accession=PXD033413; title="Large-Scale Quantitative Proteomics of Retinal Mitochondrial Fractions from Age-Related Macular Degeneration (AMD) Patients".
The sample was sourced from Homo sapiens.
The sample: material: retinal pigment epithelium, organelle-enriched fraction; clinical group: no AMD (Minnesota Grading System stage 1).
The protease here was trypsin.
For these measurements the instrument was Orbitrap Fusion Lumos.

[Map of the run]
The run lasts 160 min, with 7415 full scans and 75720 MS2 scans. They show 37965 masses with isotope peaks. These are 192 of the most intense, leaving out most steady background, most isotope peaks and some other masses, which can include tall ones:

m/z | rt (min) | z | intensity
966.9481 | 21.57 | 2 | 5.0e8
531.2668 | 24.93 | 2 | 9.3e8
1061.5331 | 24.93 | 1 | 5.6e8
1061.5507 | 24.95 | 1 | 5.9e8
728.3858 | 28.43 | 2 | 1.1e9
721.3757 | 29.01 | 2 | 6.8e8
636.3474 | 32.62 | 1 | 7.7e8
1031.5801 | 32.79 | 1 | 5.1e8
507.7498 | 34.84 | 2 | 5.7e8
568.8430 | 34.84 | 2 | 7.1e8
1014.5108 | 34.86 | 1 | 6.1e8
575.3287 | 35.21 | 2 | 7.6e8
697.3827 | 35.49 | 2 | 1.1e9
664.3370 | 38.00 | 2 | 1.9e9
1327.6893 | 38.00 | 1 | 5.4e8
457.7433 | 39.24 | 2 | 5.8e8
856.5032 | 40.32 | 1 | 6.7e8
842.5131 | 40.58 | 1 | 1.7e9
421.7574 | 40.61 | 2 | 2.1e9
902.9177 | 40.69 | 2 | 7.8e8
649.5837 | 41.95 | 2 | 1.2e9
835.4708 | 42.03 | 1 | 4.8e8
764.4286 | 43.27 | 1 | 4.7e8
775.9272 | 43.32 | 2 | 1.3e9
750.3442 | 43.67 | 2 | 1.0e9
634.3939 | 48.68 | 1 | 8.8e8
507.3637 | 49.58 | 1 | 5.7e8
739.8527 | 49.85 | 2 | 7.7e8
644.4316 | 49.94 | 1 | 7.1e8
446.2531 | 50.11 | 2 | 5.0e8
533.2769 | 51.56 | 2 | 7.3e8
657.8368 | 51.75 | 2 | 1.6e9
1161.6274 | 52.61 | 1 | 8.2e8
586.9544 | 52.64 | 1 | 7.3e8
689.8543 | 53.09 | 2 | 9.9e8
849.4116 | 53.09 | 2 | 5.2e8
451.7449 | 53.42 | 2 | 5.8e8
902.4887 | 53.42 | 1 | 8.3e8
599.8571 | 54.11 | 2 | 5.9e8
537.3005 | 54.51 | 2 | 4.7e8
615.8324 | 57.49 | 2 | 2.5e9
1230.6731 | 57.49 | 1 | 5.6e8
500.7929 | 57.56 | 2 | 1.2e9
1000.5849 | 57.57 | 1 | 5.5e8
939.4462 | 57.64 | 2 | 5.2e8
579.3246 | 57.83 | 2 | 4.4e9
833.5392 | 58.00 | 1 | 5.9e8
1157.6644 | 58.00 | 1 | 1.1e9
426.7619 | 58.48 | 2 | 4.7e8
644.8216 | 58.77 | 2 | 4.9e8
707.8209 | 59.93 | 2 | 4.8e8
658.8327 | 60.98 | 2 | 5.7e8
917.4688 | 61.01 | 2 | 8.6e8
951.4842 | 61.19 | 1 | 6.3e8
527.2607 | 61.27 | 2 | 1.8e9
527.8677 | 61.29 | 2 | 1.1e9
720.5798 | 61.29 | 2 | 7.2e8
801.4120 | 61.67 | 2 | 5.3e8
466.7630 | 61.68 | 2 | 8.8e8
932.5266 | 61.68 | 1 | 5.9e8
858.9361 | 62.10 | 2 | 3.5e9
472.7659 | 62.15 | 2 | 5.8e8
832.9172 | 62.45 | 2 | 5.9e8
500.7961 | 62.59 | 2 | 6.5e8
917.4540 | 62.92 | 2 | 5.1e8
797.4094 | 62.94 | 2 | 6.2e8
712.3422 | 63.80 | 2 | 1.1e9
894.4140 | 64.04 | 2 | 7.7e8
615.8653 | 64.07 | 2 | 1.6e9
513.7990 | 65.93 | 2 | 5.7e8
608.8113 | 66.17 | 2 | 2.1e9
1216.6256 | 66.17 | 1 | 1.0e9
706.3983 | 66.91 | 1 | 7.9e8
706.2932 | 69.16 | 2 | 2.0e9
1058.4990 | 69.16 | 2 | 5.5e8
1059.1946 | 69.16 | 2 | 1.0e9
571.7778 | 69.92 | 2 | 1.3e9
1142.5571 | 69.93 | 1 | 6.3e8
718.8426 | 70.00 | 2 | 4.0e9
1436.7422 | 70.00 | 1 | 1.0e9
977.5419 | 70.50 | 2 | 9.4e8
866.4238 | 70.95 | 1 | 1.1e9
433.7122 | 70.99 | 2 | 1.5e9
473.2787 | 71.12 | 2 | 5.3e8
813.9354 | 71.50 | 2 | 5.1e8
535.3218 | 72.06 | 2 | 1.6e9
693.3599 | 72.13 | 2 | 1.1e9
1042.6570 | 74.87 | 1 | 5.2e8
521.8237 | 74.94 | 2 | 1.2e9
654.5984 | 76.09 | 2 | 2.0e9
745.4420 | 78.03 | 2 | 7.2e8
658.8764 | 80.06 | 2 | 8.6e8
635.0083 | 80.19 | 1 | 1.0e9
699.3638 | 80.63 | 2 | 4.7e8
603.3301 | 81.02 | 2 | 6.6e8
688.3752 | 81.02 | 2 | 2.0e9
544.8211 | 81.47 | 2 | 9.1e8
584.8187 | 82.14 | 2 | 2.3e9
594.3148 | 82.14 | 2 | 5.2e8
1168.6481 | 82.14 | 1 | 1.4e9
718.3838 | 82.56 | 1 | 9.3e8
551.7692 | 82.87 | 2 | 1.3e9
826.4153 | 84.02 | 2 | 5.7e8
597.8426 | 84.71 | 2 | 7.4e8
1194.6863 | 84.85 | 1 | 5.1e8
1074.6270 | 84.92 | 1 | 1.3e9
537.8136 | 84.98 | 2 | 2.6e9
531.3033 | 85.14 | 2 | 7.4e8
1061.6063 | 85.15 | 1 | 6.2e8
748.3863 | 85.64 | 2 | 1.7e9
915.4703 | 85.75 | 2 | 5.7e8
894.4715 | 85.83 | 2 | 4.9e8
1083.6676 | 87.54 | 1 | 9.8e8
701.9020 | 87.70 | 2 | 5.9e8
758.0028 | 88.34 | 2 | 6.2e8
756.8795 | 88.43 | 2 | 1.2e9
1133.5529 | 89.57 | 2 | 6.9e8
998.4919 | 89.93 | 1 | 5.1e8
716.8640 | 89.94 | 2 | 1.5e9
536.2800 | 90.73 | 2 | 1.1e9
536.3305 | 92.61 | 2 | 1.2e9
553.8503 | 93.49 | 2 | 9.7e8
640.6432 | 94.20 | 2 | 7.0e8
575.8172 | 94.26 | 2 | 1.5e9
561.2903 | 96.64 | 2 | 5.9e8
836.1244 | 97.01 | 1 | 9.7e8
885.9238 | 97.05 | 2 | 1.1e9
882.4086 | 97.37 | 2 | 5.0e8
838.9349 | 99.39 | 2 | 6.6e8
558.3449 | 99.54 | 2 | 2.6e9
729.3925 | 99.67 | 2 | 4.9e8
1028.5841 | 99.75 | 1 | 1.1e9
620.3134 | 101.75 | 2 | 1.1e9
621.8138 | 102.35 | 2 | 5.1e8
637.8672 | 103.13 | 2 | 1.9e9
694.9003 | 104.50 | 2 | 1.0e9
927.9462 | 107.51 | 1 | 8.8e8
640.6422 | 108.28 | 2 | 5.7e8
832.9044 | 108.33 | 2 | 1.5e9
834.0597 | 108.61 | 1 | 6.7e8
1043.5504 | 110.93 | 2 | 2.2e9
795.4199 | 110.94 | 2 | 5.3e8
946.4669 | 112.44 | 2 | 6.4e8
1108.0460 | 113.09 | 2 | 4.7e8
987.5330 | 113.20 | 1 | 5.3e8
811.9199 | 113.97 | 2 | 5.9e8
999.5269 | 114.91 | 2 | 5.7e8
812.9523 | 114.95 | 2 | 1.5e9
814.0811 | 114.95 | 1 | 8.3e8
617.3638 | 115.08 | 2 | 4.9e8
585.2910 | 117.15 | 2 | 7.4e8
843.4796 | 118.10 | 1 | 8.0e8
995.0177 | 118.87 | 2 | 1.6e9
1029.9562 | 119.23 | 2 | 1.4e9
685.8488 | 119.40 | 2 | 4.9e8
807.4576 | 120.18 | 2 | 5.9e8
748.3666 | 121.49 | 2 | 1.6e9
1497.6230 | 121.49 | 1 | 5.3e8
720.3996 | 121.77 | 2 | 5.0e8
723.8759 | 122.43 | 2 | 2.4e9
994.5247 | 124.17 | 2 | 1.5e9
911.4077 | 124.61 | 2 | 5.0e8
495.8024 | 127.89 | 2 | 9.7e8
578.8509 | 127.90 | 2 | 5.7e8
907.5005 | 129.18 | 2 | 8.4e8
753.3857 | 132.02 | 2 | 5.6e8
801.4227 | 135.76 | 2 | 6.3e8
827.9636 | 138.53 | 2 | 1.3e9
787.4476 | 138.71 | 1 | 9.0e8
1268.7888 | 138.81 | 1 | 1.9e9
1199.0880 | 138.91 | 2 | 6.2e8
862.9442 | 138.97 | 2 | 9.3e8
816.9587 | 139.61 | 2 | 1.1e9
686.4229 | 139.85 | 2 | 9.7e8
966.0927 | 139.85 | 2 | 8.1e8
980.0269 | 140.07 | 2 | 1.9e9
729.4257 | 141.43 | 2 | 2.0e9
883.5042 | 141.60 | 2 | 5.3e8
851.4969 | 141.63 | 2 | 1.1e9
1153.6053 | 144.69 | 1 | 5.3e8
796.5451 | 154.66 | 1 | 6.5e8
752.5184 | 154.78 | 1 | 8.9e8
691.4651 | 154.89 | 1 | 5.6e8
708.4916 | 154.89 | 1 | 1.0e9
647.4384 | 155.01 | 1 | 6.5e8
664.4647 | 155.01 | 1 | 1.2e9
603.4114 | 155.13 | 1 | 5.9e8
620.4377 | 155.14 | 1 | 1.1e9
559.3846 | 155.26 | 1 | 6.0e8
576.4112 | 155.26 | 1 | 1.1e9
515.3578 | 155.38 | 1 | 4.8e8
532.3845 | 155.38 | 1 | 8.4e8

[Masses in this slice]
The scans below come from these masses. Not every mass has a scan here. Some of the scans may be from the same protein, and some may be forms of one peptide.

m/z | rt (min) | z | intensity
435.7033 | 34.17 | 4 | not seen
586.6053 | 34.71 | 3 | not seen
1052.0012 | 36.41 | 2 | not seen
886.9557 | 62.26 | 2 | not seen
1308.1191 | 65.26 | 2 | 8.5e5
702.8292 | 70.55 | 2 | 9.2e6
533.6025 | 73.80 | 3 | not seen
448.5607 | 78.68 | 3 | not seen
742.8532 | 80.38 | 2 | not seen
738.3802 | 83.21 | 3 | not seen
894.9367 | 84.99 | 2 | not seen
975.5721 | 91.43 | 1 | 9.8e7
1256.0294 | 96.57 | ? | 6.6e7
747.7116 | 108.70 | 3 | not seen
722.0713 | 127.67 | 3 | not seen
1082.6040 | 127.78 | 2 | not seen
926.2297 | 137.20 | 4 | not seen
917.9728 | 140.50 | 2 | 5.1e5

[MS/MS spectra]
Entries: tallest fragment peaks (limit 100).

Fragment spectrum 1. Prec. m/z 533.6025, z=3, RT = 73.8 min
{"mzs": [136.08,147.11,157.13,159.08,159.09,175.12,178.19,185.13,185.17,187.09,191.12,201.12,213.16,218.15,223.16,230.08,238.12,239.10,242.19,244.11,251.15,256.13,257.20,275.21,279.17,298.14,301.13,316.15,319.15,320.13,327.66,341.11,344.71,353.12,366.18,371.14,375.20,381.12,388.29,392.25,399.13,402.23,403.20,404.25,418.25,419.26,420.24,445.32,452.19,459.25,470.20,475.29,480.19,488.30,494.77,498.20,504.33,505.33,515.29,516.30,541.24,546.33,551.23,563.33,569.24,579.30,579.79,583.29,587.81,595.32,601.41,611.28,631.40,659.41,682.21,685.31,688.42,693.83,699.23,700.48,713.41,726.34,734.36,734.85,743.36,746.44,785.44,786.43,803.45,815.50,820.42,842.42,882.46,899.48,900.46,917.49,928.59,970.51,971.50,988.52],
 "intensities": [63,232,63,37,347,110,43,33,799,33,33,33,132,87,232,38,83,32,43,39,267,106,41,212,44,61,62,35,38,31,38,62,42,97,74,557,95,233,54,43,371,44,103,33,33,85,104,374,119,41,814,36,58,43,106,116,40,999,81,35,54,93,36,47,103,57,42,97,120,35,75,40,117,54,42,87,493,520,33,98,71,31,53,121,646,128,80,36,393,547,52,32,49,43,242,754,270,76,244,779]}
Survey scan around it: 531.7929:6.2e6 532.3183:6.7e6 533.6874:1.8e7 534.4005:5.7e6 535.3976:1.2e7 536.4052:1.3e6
Peak assignments: 147.11 -> y1 +K; 275.21 -> y2 +K; 388.29 -> y3 +L; 445.32 -> y4 +G; 631.40 -> y5 +W; 688.42 -> y6 +G; 344.71 -> y6 2+; 803.45 -> y7 +D; 402.23 -> y7 2+; 917.49 -> y8 +N; 459.25 -> y8 2+; 988.52 -> y9 +A; 494.77 -> y9 2+; 587.81 -> y10 2+ +W; 693.83 -> y12 2+ +D[Dehydrated]D; 743.36 -> y13 2+ +V; 213.16 -> b2 +IV; 611.28 -> b5 +D[Dehydrated]DW; 257.20 -> y2-H2O; 899.48 -> y8-H2O; 900.46 -> y8-NH3; 970.51 -> y9-H2O; 971.50 -> y9-NH3; 579.30 -> y10-NH3 2+; 685.31 -> y12-NH3 2+; 734.36 -> y13-H2O 2+; 734.85 -> y13-NH3 2+; 185.17 -> a2; 583.29 -> a5; 230.08 -> int(ND); 242.19 -> int(LK); 244.11 -> int(GW); 399.13 -> int(D[Dehydrated]DW); 498.20 -> int(VD[Dehydrated]DW); 159.09 -> imm W
Interpretation: IVD[Dehydrated]DWANDGWGLKK, uncertain; else IVDD[Dehydrated]WANDGWGLKK, uncertain
The doubt is over which residue is modified.
From: Calnexin (CANX, P27824)

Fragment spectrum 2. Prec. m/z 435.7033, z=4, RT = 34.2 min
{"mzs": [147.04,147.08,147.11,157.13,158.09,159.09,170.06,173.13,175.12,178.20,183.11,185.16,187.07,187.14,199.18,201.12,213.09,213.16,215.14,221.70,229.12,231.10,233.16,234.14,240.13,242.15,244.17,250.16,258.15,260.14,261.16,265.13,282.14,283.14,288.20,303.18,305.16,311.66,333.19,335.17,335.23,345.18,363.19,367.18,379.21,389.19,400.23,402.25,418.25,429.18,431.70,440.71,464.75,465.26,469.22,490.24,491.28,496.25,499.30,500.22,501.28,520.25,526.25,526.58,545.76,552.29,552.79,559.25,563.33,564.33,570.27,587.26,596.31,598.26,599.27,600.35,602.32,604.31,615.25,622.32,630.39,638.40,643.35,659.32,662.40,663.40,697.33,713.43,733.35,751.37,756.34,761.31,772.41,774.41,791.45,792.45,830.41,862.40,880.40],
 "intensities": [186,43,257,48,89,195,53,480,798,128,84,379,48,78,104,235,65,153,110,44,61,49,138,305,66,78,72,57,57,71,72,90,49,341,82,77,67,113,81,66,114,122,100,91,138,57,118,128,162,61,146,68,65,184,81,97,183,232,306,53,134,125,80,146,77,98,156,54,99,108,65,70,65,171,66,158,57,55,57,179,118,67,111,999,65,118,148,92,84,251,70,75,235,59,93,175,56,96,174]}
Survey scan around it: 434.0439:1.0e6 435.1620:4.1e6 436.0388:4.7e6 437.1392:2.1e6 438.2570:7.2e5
Peak assignments: 147.11 -> y1 +K; 234.14 -> y2 +S; 363.19 -> y3 +E; 491.28 -> y4 +K; 622.32 -> y5 +M; 311.66 -> y5 2+; 751.37 -> y6 +E; 880.40 -> y7 +E; 440.71 -> y7 2+; 490.24 -> y8 2+ +V; 526.25 -> y13 3+; 761.31 -> b6; 345.18 -> y3-H2O; 604.31 -> y5-H2O; 733.35 -> y6-H2O; 367.18 -> y6-H2O 2+; 862.40 -> y7-H2O; 431.70 -> y7-H2O 2+; 545.76 -> y9-H2O 2+; 429.18 -> b4-NH3; 615.25 -> b5-NH3; 283.14 -> int(D[Dehydrated]GK); 469.22 -> int(D[Dehydrated]GKW); 159.09 -> imm W; 526.58 -> y13 3+ 13C
Interpretation: YD[Dehydrated]GKWEVEEMKESK, uncertain; else YDGKWE[Dehydrated]VEEMKESK, outside chance
The doubt is over which residue is modified.
From: Calnexin (CANX, P27824)

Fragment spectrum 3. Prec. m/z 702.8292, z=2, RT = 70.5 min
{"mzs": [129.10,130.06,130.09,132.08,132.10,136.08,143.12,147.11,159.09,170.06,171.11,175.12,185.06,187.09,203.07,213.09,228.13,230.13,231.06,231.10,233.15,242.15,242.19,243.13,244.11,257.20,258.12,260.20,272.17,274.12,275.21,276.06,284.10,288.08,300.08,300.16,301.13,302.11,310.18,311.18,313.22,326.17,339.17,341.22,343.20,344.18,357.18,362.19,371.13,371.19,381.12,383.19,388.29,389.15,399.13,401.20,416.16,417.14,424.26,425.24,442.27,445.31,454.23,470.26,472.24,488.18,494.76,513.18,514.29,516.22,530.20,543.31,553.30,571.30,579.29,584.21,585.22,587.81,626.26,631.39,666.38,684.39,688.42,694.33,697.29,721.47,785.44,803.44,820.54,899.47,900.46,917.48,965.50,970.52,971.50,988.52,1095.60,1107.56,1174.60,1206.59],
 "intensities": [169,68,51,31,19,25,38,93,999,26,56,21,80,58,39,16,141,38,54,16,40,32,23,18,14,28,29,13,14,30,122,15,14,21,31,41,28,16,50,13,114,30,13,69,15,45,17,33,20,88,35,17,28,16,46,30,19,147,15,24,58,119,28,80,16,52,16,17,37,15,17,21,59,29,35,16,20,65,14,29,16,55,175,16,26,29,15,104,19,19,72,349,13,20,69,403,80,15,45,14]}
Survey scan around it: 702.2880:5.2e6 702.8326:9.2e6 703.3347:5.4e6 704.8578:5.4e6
Peak assignments: 147.11 -> y1 +K; 275.21 -> y2 +K; 388.29 -> y3 +L; 445.31 -> y4 +G; 631.39 -> y5 +W; 688.42 -> y6 +G; 803.44 -> y7 +D; 917.48 -> y8 +N; 988.52 -> y9 +A; 494.76 -> y9 2+; 1174.60 -> y10 +W; 587.81 -> y10 2+; 231.06 -> b2 +DD; 417.14 -> b3 +W; 488.18 -> b4 +A; 129.10 -> y1-H2O; 130.09 -> y1-NH3; 257.20 -> y2-H2O; 899.47 -> y8-H2O; 900.46 -> y8-NH3; 971.50 -> y9-NH3; 579.29 -> y10-NH3 2+; 399.13 -> b3-H2O; 584.21 -> b5-H2O; 203.07 -> a2; 143.12 -> int(GL-CO); 171.11 -> int(GL); 230.13 -> int(WA-CO); 242.19 -> int(LK); 244.11 -> int(GW); 258.12 -> int(WA); 274.12 -> int(DW-CO); 301.13 -> int(GWG); 302.11 -> int(DW); 416.16 -> int(DGWG); 159.09 -> imm W
Interpretation: DDWANDGWGLKK, secure
From: Calnexin (CANX, P27824)

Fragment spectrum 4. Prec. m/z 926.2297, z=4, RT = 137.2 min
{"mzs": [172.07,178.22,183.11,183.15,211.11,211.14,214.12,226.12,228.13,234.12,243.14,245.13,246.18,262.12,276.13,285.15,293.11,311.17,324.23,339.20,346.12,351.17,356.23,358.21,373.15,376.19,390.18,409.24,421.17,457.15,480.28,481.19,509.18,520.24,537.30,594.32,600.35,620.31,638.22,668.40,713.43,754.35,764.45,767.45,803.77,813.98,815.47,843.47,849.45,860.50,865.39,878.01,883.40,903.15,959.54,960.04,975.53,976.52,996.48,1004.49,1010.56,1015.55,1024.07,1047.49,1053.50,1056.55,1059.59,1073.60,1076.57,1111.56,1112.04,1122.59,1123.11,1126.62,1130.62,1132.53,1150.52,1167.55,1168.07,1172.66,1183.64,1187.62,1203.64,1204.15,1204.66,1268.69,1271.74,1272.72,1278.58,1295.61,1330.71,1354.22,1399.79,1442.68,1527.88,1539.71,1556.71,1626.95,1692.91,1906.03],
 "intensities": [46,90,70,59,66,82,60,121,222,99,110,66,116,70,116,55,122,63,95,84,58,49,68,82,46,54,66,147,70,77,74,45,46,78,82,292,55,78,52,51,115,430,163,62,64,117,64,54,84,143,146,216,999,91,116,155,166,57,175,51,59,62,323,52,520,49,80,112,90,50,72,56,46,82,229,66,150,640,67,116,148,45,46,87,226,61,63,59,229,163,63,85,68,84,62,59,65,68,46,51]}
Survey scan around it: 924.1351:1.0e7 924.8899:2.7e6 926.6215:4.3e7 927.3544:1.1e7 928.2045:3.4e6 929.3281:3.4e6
Peak assignments: 246.18 -> y2 +VK; 409.24 -> y3 +Y; 480.28 -> y4 +A; 537.30 -> y5 +G; 594.32 -> y6 +G; 754.35 -> y7 +C[Carbamidomethyl]; 883.40 -> y8 +E; 996.48 -> y9 +I; 1053.50 -> y10 +G; 1167.55 -> y11 +N; 1295.61 -> y12 +Q; 1442.68 -> y13 +F; 1556.71 -> y14 +N; 228.13 -> b2 +LN; 356.23 -> b3 +K; 600.35 -> b5 +PF; 713.43 -> b6 +L; 860.50 -> b7 +F; 975.53 -> b8 +D; 1076.57 -> b9 +T; 1204.66 -> b10 +K; 1527.88 -> b13 +PLI; 764.45 -> b13 2+; 1626.95 -> b14 +V; 813.98 -> b14 2+; 878.01 -> b15 2+ +Q; 959.54 -> b16 2+ +Y; 1024.07 -> b17 2+ +E; 1073.60 -> b18 2+ +V; 1130.62 -> b19 2+ +N; 1204.15 -> b20 2+ +F; 865.39 -> y8-H2O; 1150.52 -> y11-NH3; 1278.58 -> y12-NH3; 211.11 -> b2-NH3; 339.20 -> b3-NH3; 843.47 -> b7-NH3; 1015.55 -> b17-NH3 2+; 172.07 -> int(NG); 183.15 -> int(PL-CO); 211.14 -> int(PL); 214.12 -> int(VN); 234.12 -> int(NF-CO); 243.14 -> int(NK); 245.13 -> int(PF); 262.12 -> int(NF); 276.13 -> int(FQ); 285.15 -> int(NGI); 293.11 -> int(YE); 324.23 -> int(PLI); 346.12 -> int(C[Carbamidomethyl]GGA); 358.21 -> int(PFL); 390.18 -> int(NFQ); 421.17 -> int(QYE); 520.24 -> int(VQYE); 620.31 -> int(PFLFD); 960.04 -> b16 2+ 13C
Interpretation: LNKPFLFDTKPLIVQYEVNFQNGIEC[Carbamidomethyl]GGAYVK, secure
From: Calnexin (CANX, P27824)
Likely co-fragmented peptide: FVEFFGPGVAQLSIADR (2+, m/z 926.98): 376.19 -> b3; 1126.62 -> y11; 1183.64 -> y12; 1330.71 -> y13

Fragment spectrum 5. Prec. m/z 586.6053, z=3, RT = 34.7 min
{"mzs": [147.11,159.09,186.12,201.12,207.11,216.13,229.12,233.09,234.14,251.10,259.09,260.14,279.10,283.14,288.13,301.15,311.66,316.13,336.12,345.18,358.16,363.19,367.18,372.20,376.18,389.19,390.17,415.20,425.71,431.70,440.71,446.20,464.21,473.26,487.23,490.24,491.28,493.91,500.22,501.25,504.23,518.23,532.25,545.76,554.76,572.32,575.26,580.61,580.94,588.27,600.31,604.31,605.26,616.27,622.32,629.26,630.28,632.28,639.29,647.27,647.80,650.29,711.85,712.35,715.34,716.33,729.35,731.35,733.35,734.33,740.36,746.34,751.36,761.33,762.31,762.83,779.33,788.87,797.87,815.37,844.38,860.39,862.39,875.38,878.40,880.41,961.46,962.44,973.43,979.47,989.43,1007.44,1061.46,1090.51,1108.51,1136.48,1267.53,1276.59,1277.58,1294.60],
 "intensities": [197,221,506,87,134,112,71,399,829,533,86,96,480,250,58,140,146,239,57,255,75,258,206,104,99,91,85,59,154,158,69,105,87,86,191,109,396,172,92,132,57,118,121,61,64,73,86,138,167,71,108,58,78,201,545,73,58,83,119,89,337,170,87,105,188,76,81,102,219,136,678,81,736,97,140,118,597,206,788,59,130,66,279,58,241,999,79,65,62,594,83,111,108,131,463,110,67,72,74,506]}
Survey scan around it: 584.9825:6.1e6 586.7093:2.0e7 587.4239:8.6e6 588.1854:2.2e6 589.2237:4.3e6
Peak assignments: 147.11 -> y1 +K; 234.14 -> y2 +S; 363.19 -> y3 +E; 491.28 -> y4 +K; 622.32 -> y5 +M; 311.66 -> y5 2+; 751.36 -> y6 +E; 880.41 -> y7 +E; 440.71 -> y7 2+; 979.47 -> y8 +V; 490.24 -> y8 2+; 1108.51 -> y9 +E; 554.76 -> y9 2+; 1294.60 -> y10 +W; 647.80 -> y10 2+; 711.85 -> y11 2+ +K; 740.36 -> y12 2+ +G; 493.91 -> y12 3+; 797.87 -> y13 2+ +D; 532.25 -> y13 3+; 279.10 -> b2 +YD; 336.12 -> b3 +G; 464.21 -> b4 +K; 650.29 -> b5 +W; 779.33 -> b6 +E; 390.17 -> b6 2+; 878.40 -> b7 +V; 1007.44 -> b8 +E; 504.23 -> b8 2+; 1136.48 -> b9 +E; 1267.53 -> b10 +M; 762.83 -> b12 2+ +KE; 216.13 -> y2-H2O; 345.18 -> y3-H2O; 604.31 -> y5-H2O; 733.35 -> y6-H2O; 367.18 -> y6-H2O 2+; 862.39 -> y7-H2O; 431.70 -> y7-H2O 2+; 961.46 -> y8-H2O; 1090.51 -> y9-H2O; 545.76 -> y9-H2O 2+; 1276.59 -> y10-H2O; 1277.58 -> y10-NH3; 639.29 -> y10-NH3 2+; 731.35 -> y12-H2O 2+; 788.87 -> y13-H2O 2+; 446.20 -> b4-H2O; 632.28 -> b5-H2O; 761.33 -> b6-H2O; 762.31 -> b6-NH3; 860.39 -> b7-H2O; 989.43 -> b8-H2O; 251.10 -> a2; 580.61 -> precursor-H2O 3+; 186.12 -> int(GK); 201.12 -> int(EV-CO); 229.12 -> int(EV); 259.09 -> int(EE); 260.14 -> int(MK); 288.13 -> int(WE-CO); 301.15 -> int(DGK); 316.13 -> int(WE); 358.16 -> int(EVE); 372.20 -> int(GKW); 389.19 -> int(EMK); 415.20 -> int(WEV); 487.23 -> int(DGKW); 501.25 -> int(GKWE); 518.23 -> int(EEMK); 159.09 -> imm W; 580.94 -> precursor-H2O 3+ 13C; 712.35 -> y11 2+ 13C
Interpretation: YDGKWEVEEMKESK, secure
From: Calnexin (CANX, P27824)

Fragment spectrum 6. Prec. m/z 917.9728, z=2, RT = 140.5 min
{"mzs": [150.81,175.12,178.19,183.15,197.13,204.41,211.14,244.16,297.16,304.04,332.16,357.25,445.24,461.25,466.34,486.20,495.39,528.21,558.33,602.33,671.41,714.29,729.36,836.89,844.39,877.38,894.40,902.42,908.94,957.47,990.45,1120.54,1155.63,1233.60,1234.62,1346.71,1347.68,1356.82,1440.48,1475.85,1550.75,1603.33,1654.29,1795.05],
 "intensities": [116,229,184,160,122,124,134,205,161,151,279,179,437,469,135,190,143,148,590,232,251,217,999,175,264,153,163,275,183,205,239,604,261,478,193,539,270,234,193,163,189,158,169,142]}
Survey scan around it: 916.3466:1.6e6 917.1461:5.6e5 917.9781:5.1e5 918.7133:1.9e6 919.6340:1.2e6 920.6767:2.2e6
Peak assignments: 244.16 -> y2 +PK; 357.25 -> y3 +L; 729.36 -> y6 +PC[Carbamidomethyl]D; 844.39 -> y7 +D; 957.47 -> y8 +I; 1120.54 -> y9 +Y; 1233.60 -> y10 +L; 1346.71 -> y11 +L; 602.33 -> b7; 486.20 -> int(IDPC[Carbamidomethyl])
Interpretation: AGFGGVLLYIDPC[Carbamidomethyl]DLPK, secure
From: Inactive N-acetylated-alpha-linked acidic dipeptidase-like protein 2 (NAALADL2, Q58DX5)

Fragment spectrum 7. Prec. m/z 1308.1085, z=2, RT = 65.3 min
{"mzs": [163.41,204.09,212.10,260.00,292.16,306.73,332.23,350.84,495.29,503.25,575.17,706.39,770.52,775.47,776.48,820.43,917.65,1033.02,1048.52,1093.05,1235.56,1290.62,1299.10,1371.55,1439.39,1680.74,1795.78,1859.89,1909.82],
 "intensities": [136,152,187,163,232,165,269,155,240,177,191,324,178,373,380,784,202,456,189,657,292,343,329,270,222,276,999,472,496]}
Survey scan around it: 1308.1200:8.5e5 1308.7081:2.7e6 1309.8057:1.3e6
Peak assignments: -
Interpretation: no peptide assigned

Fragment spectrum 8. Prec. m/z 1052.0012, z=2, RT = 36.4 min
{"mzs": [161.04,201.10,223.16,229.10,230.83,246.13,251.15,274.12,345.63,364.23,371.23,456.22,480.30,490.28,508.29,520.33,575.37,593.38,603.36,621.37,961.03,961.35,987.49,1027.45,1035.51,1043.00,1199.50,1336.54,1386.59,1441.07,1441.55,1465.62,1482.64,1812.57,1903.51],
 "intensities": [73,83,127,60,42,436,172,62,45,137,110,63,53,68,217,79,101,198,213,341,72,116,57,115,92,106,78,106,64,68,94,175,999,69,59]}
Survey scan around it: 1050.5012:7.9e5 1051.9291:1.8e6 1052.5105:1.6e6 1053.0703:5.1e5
Peak assignments: 456.22 -> y4; 1027.45 -> y9; 1199.50 -> y11 +GD; 1482.64 -> y13 +PW; 987.49 -> y17 2+; 371.23 -> b3 +EKL; 508.29 -> b4 +H; 621.37 -> b5 +I; 1465.62 -> y13-NH3; 490.28 -> b4-H2O; 603.36 -> b5-H2O; 480.30 -> a4; 593.38 -> a5; 1043.00 -> precursor-H2O 2+; 223.16 -> int(LH-CO); 251.15 -> int(LH); 364.23 -> int(LHI)
Interpretation: EKLHIPWGDNSNQQHGDK, probable
From: Guanine nucleotide-binding protein subunit alpha-13 (GNA13, Q14344)

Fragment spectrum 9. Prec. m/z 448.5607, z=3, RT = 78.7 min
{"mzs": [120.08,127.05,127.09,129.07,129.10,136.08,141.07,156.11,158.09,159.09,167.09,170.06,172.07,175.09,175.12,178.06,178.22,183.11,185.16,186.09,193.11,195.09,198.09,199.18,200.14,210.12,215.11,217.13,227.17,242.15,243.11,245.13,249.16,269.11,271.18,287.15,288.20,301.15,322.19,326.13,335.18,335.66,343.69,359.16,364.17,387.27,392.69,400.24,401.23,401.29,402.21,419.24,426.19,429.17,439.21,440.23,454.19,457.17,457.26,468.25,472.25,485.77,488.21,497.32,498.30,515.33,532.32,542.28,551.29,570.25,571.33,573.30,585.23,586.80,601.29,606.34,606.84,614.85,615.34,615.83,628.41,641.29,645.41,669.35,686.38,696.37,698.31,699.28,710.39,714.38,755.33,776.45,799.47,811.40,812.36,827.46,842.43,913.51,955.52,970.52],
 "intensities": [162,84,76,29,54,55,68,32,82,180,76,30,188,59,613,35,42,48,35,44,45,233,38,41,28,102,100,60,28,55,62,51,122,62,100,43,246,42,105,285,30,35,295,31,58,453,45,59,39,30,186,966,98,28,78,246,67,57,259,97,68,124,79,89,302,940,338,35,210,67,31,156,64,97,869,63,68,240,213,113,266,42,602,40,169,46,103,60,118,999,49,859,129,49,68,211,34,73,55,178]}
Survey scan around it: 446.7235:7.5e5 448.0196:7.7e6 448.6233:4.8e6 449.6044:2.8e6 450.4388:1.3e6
Peak assignments: 175.12 -> y1 +R; 322.19 -> y2 +F; 419.24 -> y3 +P; 210.12 -> y3 2+; 532.32 -> y4 +L; 645.41 -> y5 +L; 776.45 -> y6 +M; 913.51 -> y7 +H; 457.26 -> y7 2+; 970.52 -> y8 +G; 485.77 -> y8 2+; 551.29 -> y9 2+ +M; 586.80 -> y10 2+ +A; 172.07 -> b3 +GGG; 243.11 -> b4 +A; 812.36 -> b9; 158.09 -> y1-NH3; 401.23 -> y3-H2O; 402.21 -> y3-NH3; 215.11 -> a4; 186.09 -> int(GGA); 326.13 -> int(MGH); 439.21 -> int(GHML); 457.17 -> int(MGHM); 120.08 -> imm F
Interpretation: GGGAMGHMLLPFR, secure
From: Epimerase family protein SDR39U1 (SDR39U1, Q9NRG7)
Likely co-fragmented peptide: ISRDELLQVLR (3+, m/z 447.93): 288.20 -> y2; 387.27 -> y3; 472.25 -> b4; 515.33 -> y4; 601.29 -> b5; 628.41 -> y5; 714.38 -> b6; 827.46 -> b7; 955.52 -> b8

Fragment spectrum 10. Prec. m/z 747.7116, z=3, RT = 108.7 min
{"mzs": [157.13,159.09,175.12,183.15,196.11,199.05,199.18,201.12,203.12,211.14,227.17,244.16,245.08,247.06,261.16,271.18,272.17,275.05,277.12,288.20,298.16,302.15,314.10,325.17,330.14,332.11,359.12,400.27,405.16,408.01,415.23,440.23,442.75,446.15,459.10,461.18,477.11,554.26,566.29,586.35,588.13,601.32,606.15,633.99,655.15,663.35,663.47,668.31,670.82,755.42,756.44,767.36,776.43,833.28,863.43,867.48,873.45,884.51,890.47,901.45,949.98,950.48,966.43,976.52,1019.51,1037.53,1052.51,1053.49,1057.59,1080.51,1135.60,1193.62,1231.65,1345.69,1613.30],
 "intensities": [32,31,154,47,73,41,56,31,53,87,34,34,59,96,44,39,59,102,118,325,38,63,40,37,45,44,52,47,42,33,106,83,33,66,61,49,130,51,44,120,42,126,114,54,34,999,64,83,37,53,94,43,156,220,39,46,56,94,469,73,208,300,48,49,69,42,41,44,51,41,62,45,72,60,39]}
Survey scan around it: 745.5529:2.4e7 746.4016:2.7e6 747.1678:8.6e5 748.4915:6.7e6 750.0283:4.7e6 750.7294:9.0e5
Peak assignments: 175.12 -> y1 +R; 272.17 -> y2 +P; 400.27 -> y3 +K; 586.35 -> y4 +W; 756.44 -> y6 +GI; 884.51 -> y7 +Q; 442.75 -> y7 2+; 1231.65 -> y10 +PSY; 1345.69 -> y11 +N; 901.45 -> y15 2+; 949.98 -> y16 2+ +P; 440.23 -> b3 +[Formyl]-WKP; 668.31 -> b5 +PM; 554.26 -> b9 2+; 867.48 -> y7-NH3; 325.17 -> b2-H2O; 159.09 -> imm W; 950.48 -> y16 2+ 13C
Interpretation: [Formyl]-WKPPMIDNPSYQGIWKPR, probable
From: Calnexin (CANX, P27824)

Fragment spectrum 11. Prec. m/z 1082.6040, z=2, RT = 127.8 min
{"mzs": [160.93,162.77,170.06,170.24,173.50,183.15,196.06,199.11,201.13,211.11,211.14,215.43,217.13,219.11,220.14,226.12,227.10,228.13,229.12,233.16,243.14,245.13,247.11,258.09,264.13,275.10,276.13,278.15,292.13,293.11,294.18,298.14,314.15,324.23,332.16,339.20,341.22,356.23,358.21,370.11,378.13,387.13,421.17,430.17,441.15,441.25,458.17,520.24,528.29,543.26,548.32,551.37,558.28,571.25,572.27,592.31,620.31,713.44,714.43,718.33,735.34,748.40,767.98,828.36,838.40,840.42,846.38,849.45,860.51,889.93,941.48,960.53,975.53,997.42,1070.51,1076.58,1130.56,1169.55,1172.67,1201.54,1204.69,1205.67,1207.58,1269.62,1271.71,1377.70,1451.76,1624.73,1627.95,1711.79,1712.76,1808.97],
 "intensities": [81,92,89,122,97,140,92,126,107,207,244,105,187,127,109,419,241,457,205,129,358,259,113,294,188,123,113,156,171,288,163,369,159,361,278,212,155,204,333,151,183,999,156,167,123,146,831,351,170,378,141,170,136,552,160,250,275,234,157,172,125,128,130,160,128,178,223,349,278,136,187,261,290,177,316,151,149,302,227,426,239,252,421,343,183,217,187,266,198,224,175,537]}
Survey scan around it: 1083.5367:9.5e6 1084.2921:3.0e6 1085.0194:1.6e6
Against scan 4, this peptide measures about 1537.70 Da lighter. The peaks in common include that scan's b2, b3, b6, b7, b8, b9 and b10.
Peak assignments: 960.53 -> y8; 1451.76 -> y12; 1808.97 -> y15 +PFL; 228.13 -> b2 +LN; 356.23 -> b3 +K; 713.44 -> b6 +PFL; 860.51 -> b7 +F; 975.53 -> b8 +D; 1076.58 -> b9 +T; 1204.69 -> b10 +K; 229.12 -> y2-H2O; 520.24 -> y4-H2O; 1172.67 -> y10-NH3; 211.11 -> b2-NH3; 339.20 -> b3-NH3
Interpretation: LNKPFLFDTKPLIVQYEV, favoured
From: Calnexin (CANX, P27824), if the peptide is right

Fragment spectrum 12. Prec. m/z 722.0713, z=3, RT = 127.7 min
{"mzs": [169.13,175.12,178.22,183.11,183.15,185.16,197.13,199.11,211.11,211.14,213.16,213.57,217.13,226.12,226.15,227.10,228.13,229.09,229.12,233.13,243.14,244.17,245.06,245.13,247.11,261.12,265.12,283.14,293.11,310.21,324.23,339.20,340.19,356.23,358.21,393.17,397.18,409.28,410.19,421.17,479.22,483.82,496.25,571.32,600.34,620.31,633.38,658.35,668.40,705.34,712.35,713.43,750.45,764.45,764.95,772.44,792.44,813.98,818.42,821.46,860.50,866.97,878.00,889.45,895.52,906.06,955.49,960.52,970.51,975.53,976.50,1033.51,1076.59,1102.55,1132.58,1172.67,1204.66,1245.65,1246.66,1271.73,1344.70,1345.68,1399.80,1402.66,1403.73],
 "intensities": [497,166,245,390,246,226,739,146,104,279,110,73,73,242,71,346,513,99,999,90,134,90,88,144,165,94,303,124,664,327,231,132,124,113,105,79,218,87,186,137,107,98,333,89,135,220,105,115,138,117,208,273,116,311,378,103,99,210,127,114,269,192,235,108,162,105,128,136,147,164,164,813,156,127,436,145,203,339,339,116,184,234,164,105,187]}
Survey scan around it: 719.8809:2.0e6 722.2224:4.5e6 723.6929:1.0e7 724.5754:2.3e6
Against scan 4, this peptide measures about 1537.70 Da lighter. The peaks in common include scan 4's b6, b7, b8, b9, b10, b13 2+, b14 2+ and b15 2+.
Peak assignments: 410.19 -> y3 +YEV; 228.13 -> b2 +LN; 356.23 -> b3 +K; 600.34 -> b5 +PF; 713.43 -> b6 +L; 860.50 -> b7 +F; 975.53 -> b8 +D; 1076.59 -> b9 +T; 1204.66 -> b10 +K; 764.45 -> b13 2+ +PLI; 813.98 -> b14 2+ +V; 878.00 -> b15 2+ +Q; 229.12 -> y2-H2O; 1172.67 -> y10-NH3; 960.52 -> y16-NH3 2+; 211.11 -> b2-NH3; 339.20 -> b3-NH3; 324.23 -> int(PLI); 358.21 -> int(PFL); 421.17 -> int(QYE); 620.31 -> int(PFLFD); 764.95 -> b13 2+ 13C
Interpretation: LNKPFLFDTKPLIVQYEV, secure
From: Calnexin (CANX, P27824)

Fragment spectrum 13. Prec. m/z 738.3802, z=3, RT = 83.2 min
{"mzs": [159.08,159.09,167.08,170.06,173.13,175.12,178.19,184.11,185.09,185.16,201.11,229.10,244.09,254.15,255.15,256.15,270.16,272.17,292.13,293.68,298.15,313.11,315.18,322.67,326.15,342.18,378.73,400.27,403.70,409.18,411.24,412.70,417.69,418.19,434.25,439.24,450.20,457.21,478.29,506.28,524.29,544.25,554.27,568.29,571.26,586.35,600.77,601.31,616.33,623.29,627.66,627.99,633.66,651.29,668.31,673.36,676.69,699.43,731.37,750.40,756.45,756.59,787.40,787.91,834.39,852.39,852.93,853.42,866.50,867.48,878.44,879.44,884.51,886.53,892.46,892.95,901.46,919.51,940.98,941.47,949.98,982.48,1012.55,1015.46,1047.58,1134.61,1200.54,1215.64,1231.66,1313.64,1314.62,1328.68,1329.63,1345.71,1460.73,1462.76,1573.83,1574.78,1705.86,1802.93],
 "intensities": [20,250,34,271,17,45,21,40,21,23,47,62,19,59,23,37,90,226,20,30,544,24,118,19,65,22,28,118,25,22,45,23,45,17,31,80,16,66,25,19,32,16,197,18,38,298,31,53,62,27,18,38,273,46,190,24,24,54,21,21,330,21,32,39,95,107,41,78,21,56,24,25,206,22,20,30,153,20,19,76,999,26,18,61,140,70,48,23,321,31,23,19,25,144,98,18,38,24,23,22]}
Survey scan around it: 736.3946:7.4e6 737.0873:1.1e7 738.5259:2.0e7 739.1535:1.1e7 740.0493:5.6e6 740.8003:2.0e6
Compared with scan 10, the neutral mass is about 27.99 Da lighter. Recurring here: that scan's y3, y4, y6, y7, y10, y11, y15 2+ and y16 2+.
Peak assignments: 175.12 -> y1 +R; 272.17 -> y2 +P; 400.27 -> y3 +K; 586.35 -> y4 +W; 293.68 -> y4 2+; 699.43 -> y5 +I; 756.45 -> y6 +G; 378.73 -> y6 2+; 884.51 -> y7 +Q; 1047.58 -> y8 +Y; 524.29 -> y8 2+; 1134.61 -> y9 +S; 1231.66 -> y10 +P; 616.33 -> y10 2+; 1345.71 -> y11 +N; 673.36 -> y11 2+; 1460.73 -> y12 +D; 1573.83 -> y13 +I; 787.40 -> y13 2+; 852.93 -> y14 2+ +M; 901.46 -> y15 2+ +P; 601.31 -> y15 3+; 949.98 -> y16 2+ +P; 633.66 -> y16 3+; 315.18 -> b2 +WK; 255.15 -> b4 2+ +PP; 982.48 -> b8; 1329.63 -> b11 +PSY; 867.48 -> y7-NH3; 434.25 -> y7-NH3 2+; 1328.68 -> y11-NH3; 892.46 -> y15-H2O 2+; 892.95 -> y15-NH3 2+; 940.98 -> y16-H2O 2+; 941.47 -> y16-NH3 2+; 298.15 -> b2-NH3; 167.08 -> int(PS-H2O); 185.09 -> int(PS); 201.11 -> int(PM-CO); 229.10 -> int(PM); 292.13 -> int(YQ); 326.15 -> int(PPM); 439.24 -> int(PPMI); 457.21 -> int(PMID); 554.27 -> int(PPMID); 668.31 -> int(PPMIDN); 159.09 -> imm W; 787.91 -> y13 2+ 13C
Interpretation: WKPPMIDNPSYQGIWKPR, secure
From: Calnexin (CANX, P27824)

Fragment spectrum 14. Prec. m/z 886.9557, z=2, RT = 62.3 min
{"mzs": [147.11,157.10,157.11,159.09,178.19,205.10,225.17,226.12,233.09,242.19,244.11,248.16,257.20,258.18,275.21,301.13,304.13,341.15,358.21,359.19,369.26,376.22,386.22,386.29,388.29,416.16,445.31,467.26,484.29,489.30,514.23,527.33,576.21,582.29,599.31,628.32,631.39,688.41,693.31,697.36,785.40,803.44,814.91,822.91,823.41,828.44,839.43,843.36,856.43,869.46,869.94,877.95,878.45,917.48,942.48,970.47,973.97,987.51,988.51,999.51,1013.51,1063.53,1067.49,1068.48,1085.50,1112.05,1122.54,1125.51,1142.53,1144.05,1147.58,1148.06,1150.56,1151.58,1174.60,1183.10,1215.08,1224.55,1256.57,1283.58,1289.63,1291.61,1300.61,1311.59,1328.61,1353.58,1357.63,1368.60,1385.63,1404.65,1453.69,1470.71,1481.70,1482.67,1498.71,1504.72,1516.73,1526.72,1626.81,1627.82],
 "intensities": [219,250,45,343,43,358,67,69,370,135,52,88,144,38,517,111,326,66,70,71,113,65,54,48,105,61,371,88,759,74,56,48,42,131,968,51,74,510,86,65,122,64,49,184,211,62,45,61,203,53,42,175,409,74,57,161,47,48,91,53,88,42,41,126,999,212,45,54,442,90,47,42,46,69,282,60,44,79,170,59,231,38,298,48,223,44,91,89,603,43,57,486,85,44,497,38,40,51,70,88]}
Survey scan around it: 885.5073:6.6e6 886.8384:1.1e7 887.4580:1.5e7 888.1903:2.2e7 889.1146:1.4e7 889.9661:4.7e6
Against scan 3, this peptide measures about 368.25 Da heavier. Shared peaks include scan 3's y3, y4, y5, y6, y7, y8, y9 and y10. Shifted by that mass: scan 3's b2 to 599.31 (b5 here), b3 to 785.40 (b6 here), b4 to 856.43 (b7 here).
Peak assignments: 147.11 -> y1 +K; 275.21 -> y2 +K; 388.29 -> y3 +L; 445.31 -> y4 +G; 631.39 -> y5 +W; 688.41 -> y6 +G; 803.44 -> y7 +D; 917.48 -> y8 +N; 988.51 -> y9 +A; 1174.60 -> y10 +W; 1289.63 -> y11 +D; 1404.65 -> y12 +D; 369.26 -> b3 +RIV; 484.29 -> b4 +D; 599.31 -> b5 +D; 785.40 -> b6 +W; 856.43 -> b7 +A; 970.47 -> b8 +N; 1085.50 -> b9 +D; 1142.53 -> b10 +G; 1328.61 -> b11 +W; 1385.63 -> b12 +G; 693.31 -> b12 2+; 1498.71 -> b13 +L; 1626.81 -> b14 +K; 257.20 -> y2-H2O; 258.18 -> y2-NH3; 467.26 -> b4-NH3; 582.29 -> b5-NH3; 1067.49 -> b9-H2O; 1068.48 -> b9-NH3; 1368.60 -> b12-NH3; 1481.70 -> b13-NH3; 828.44 -> a7; 942.48 -> a8; 1300.61 -> a11; 1357.63 -> a12; 1470.71 -> a13; 877.95 -> precursor-H2O 2+; 878.45 -> precursor-NH3 2+; 242.19 -> int(LK); 244.11 -> int(GW); 301.13 -> int(GWG); 416.16 -> int(DGWG); 159.09 -> imm W; 1627.82 -> b14 13C
Interpretation: RIVDDWANDGWGLKK, secure
From: Calnexin (CANX, P27824)

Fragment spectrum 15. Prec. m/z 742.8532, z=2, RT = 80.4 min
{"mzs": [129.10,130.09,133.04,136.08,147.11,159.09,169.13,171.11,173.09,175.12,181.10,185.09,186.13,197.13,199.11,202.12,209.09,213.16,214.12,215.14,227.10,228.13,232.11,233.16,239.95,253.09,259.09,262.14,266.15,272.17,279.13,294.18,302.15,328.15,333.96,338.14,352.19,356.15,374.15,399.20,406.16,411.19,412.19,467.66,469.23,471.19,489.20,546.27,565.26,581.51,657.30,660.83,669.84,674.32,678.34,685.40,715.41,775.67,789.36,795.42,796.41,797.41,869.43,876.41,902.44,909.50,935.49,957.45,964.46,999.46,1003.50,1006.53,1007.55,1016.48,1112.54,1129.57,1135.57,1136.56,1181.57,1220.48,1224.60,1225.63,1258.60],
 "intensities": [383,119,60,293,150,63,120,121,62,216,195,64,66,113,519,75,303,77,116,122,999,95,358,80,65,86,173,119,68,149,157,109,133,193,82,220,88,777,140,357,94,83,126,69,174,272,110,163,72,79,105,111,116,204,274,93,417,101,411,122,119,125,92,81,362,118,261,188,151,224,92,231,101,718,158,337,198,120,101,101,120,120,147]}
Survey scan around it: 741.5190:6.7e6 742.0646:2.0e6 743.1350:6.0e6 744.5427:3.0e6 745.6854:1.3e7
Peak assignments: 147.11 -> y1 +K; 262.14 -> y2 +D; 399.20 -> y3 +H; 546.27 -> y4 +F; 674.32 -> y5 +Q; 789.36 -> y6 +D; 902.44 -> y7 +L; 1016.48 -> y8 +N; 1129.57 -> y9 +L; 1258.60 -> y10 +E; 678.34 -> y11 2+ +P; 227.10 -> b2 +[Formyl]-TP; 356.15 -> b3 +E; 469.23 -> b4 +L; 129.10 -> y1-H2O; 130.09 -> y1-NH3; 657.30 -> y5-NH3; 999.46 -> y8-NH3; 1112.54 -> y9-NH3; 209.09 -> b2-H2O; 338.14 -> b3-H2O; 565.26 -> b5-H2O; 199.11 -> a2; 328.15 -> a3; 228.13 -> int(LN); 253.09 -> int(HD)
Interpretation: [Formyl]-TPELNLDQFHDK, favoured; else T[Formyl]PELNLDQFHDK, outside chance
The doubt is over which residue is modified.
From: Calnexin (CANX, P27824)

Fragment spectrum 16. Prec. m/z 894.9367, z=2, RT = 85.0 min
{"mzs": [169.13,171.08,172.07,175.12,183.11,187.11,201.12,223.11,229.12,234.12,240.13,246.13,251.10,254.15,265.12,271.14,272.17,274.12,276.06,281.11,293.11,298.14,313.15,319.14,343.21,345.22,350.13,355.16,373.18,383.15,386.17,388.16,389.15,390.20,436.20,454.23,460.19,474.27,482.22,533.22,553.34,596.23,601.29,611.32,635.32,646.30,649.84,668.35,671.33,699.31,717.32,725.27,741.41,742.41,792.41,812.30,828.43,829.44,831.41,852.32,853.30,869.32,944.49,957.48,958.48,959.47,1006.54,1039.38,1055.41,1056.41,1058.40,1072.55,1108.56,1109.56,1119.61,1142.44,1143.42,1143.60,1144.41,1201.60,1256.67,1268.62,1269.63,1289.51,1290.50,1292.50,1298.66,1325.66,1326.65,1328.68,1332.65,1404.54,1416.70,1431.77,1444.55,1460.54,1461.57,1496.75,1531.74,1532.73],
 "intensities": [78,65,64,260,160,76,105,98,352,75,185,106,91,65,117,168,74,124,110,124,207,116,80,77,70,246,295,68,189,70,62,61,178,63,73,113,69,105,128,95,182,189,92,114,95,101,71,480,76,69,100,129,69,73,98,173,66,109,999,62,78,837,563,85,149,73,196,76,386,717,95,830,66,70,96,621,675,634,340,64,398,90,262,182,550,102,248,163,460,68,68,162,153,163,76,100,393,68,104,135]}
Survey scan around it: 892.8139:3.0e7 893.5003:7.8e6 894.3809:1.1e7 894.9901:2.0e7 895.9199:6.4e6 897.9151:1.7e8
Peak assignments: 175.12 -> y1 +R; 345.22 -> y3 +GL; 474.27 -> y4 +E; 611.32 -> y5 +H; 668.35 -> y6 +G; 831.41 -> y7 +Y; 944.49 -> y8 +I; 1072.55 -> y9 +Q; 1143.60 -> y10 +A; 1256.67 -> y11 +L; 1416.70 -> y12 +C[Carbamidomethyl]; 1531.74 -> y13 +D; 373.18 -> b4; 646.30 -> b6 +C[Carbamidomethyl]L; 717.32 -> b7 +A; 958.48 -> b9 +QI; 240.13 -> b3-H2O; 355.16 -> b4-H2O; 699.31 -> b7-H2O; 389.15 -> int(LDC[Carbamidomethyl]); 460.19 -> int(DC[Carbamidomethyl]LA); 1532.73 -> y13 13C
Interpretation: GSLDC[Carbamidomethyl]LAQIYGHEGLR, secure
From: Mitochondrial basic amino acids transporter (SLC25A29, Q8N8R3)
Likely co-fragmented peptide: LDVGNFSWGSEC[Carbamidomethyl]C[Carbamidomethyl]TR (2+, m/z 894.37): 229.12 -> b2; 436.20 -> y3; 596.23 -> y4; 725.27 -> y5; 812.30 -> y6; 869.32 -> y7; 1055.41 -> y8; 1142.44 -> y9; 1289.51 -> y10

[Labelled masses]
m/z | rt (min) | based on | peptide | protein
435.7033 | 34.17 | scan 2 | YD[Dehydrated]GKWEVEEMKESK (site uncertain) | CANX
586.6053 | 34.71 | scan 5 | YDGKWEVEEMKESK | CANX
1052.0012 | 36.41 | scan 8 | EKLHIPWGDNSNQQHGDK | GNA13
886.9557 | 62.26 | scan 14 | RIVDDWANDGWGLKK | CANX
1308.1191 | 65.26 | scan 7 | unknown | -
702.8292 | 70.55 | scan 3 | DDWANDGWGLKK | CANX
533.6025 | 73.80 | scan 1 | IVD[Dehydrated]DWANDGWGLKK (site uncertain) | CANX
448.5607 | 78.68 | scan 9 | GGGAMGHMLLPFR | SDR39U1
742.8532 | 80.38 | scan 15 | [Formyl]-TPELNLDQFHDK (site uncertain) | CANX
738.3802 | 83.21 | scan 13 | WKPPMIDNPSYQGIWKPR | CANX
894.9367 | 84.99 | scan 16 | GSLDC[Carbamidomethyl]LAQIYGHEGLR | SLC25A29
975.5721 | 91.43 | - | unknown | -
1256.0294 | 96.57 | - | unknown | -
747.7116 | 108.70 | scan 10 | [Formyl]-WKPPMIDNPSYQGIWKPR | CANX
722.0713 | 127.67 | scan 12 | LNKPFLFDTKPLIVQYEV | CANX
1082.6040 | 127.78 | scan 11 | LNKPFLFDTKPLIVQYEV (uncertain) | CANX, if the peptide is right
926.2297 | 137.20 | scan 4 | LNKPFLFDTKPLIVQYEVNFQNGIEC[Carbamidomethyl]GGAYVK | CANX
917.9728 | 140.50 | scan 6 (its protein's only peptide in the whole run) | AGFGGVLLYIDPC[Carbamidomethyl]DLPK | NAALADL2 (rests on one peptide)

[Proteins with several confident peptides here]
- Scans 1, 2, 3, 4, 5, 10, 12, 13, 14 and 15: 8 peptides of Calnexin (CANX, P27824). These scans cover residues 100-113, 135-166, 171-182, 383-400 and 445-459 of its 592 residues. Scan 11 may belong here too.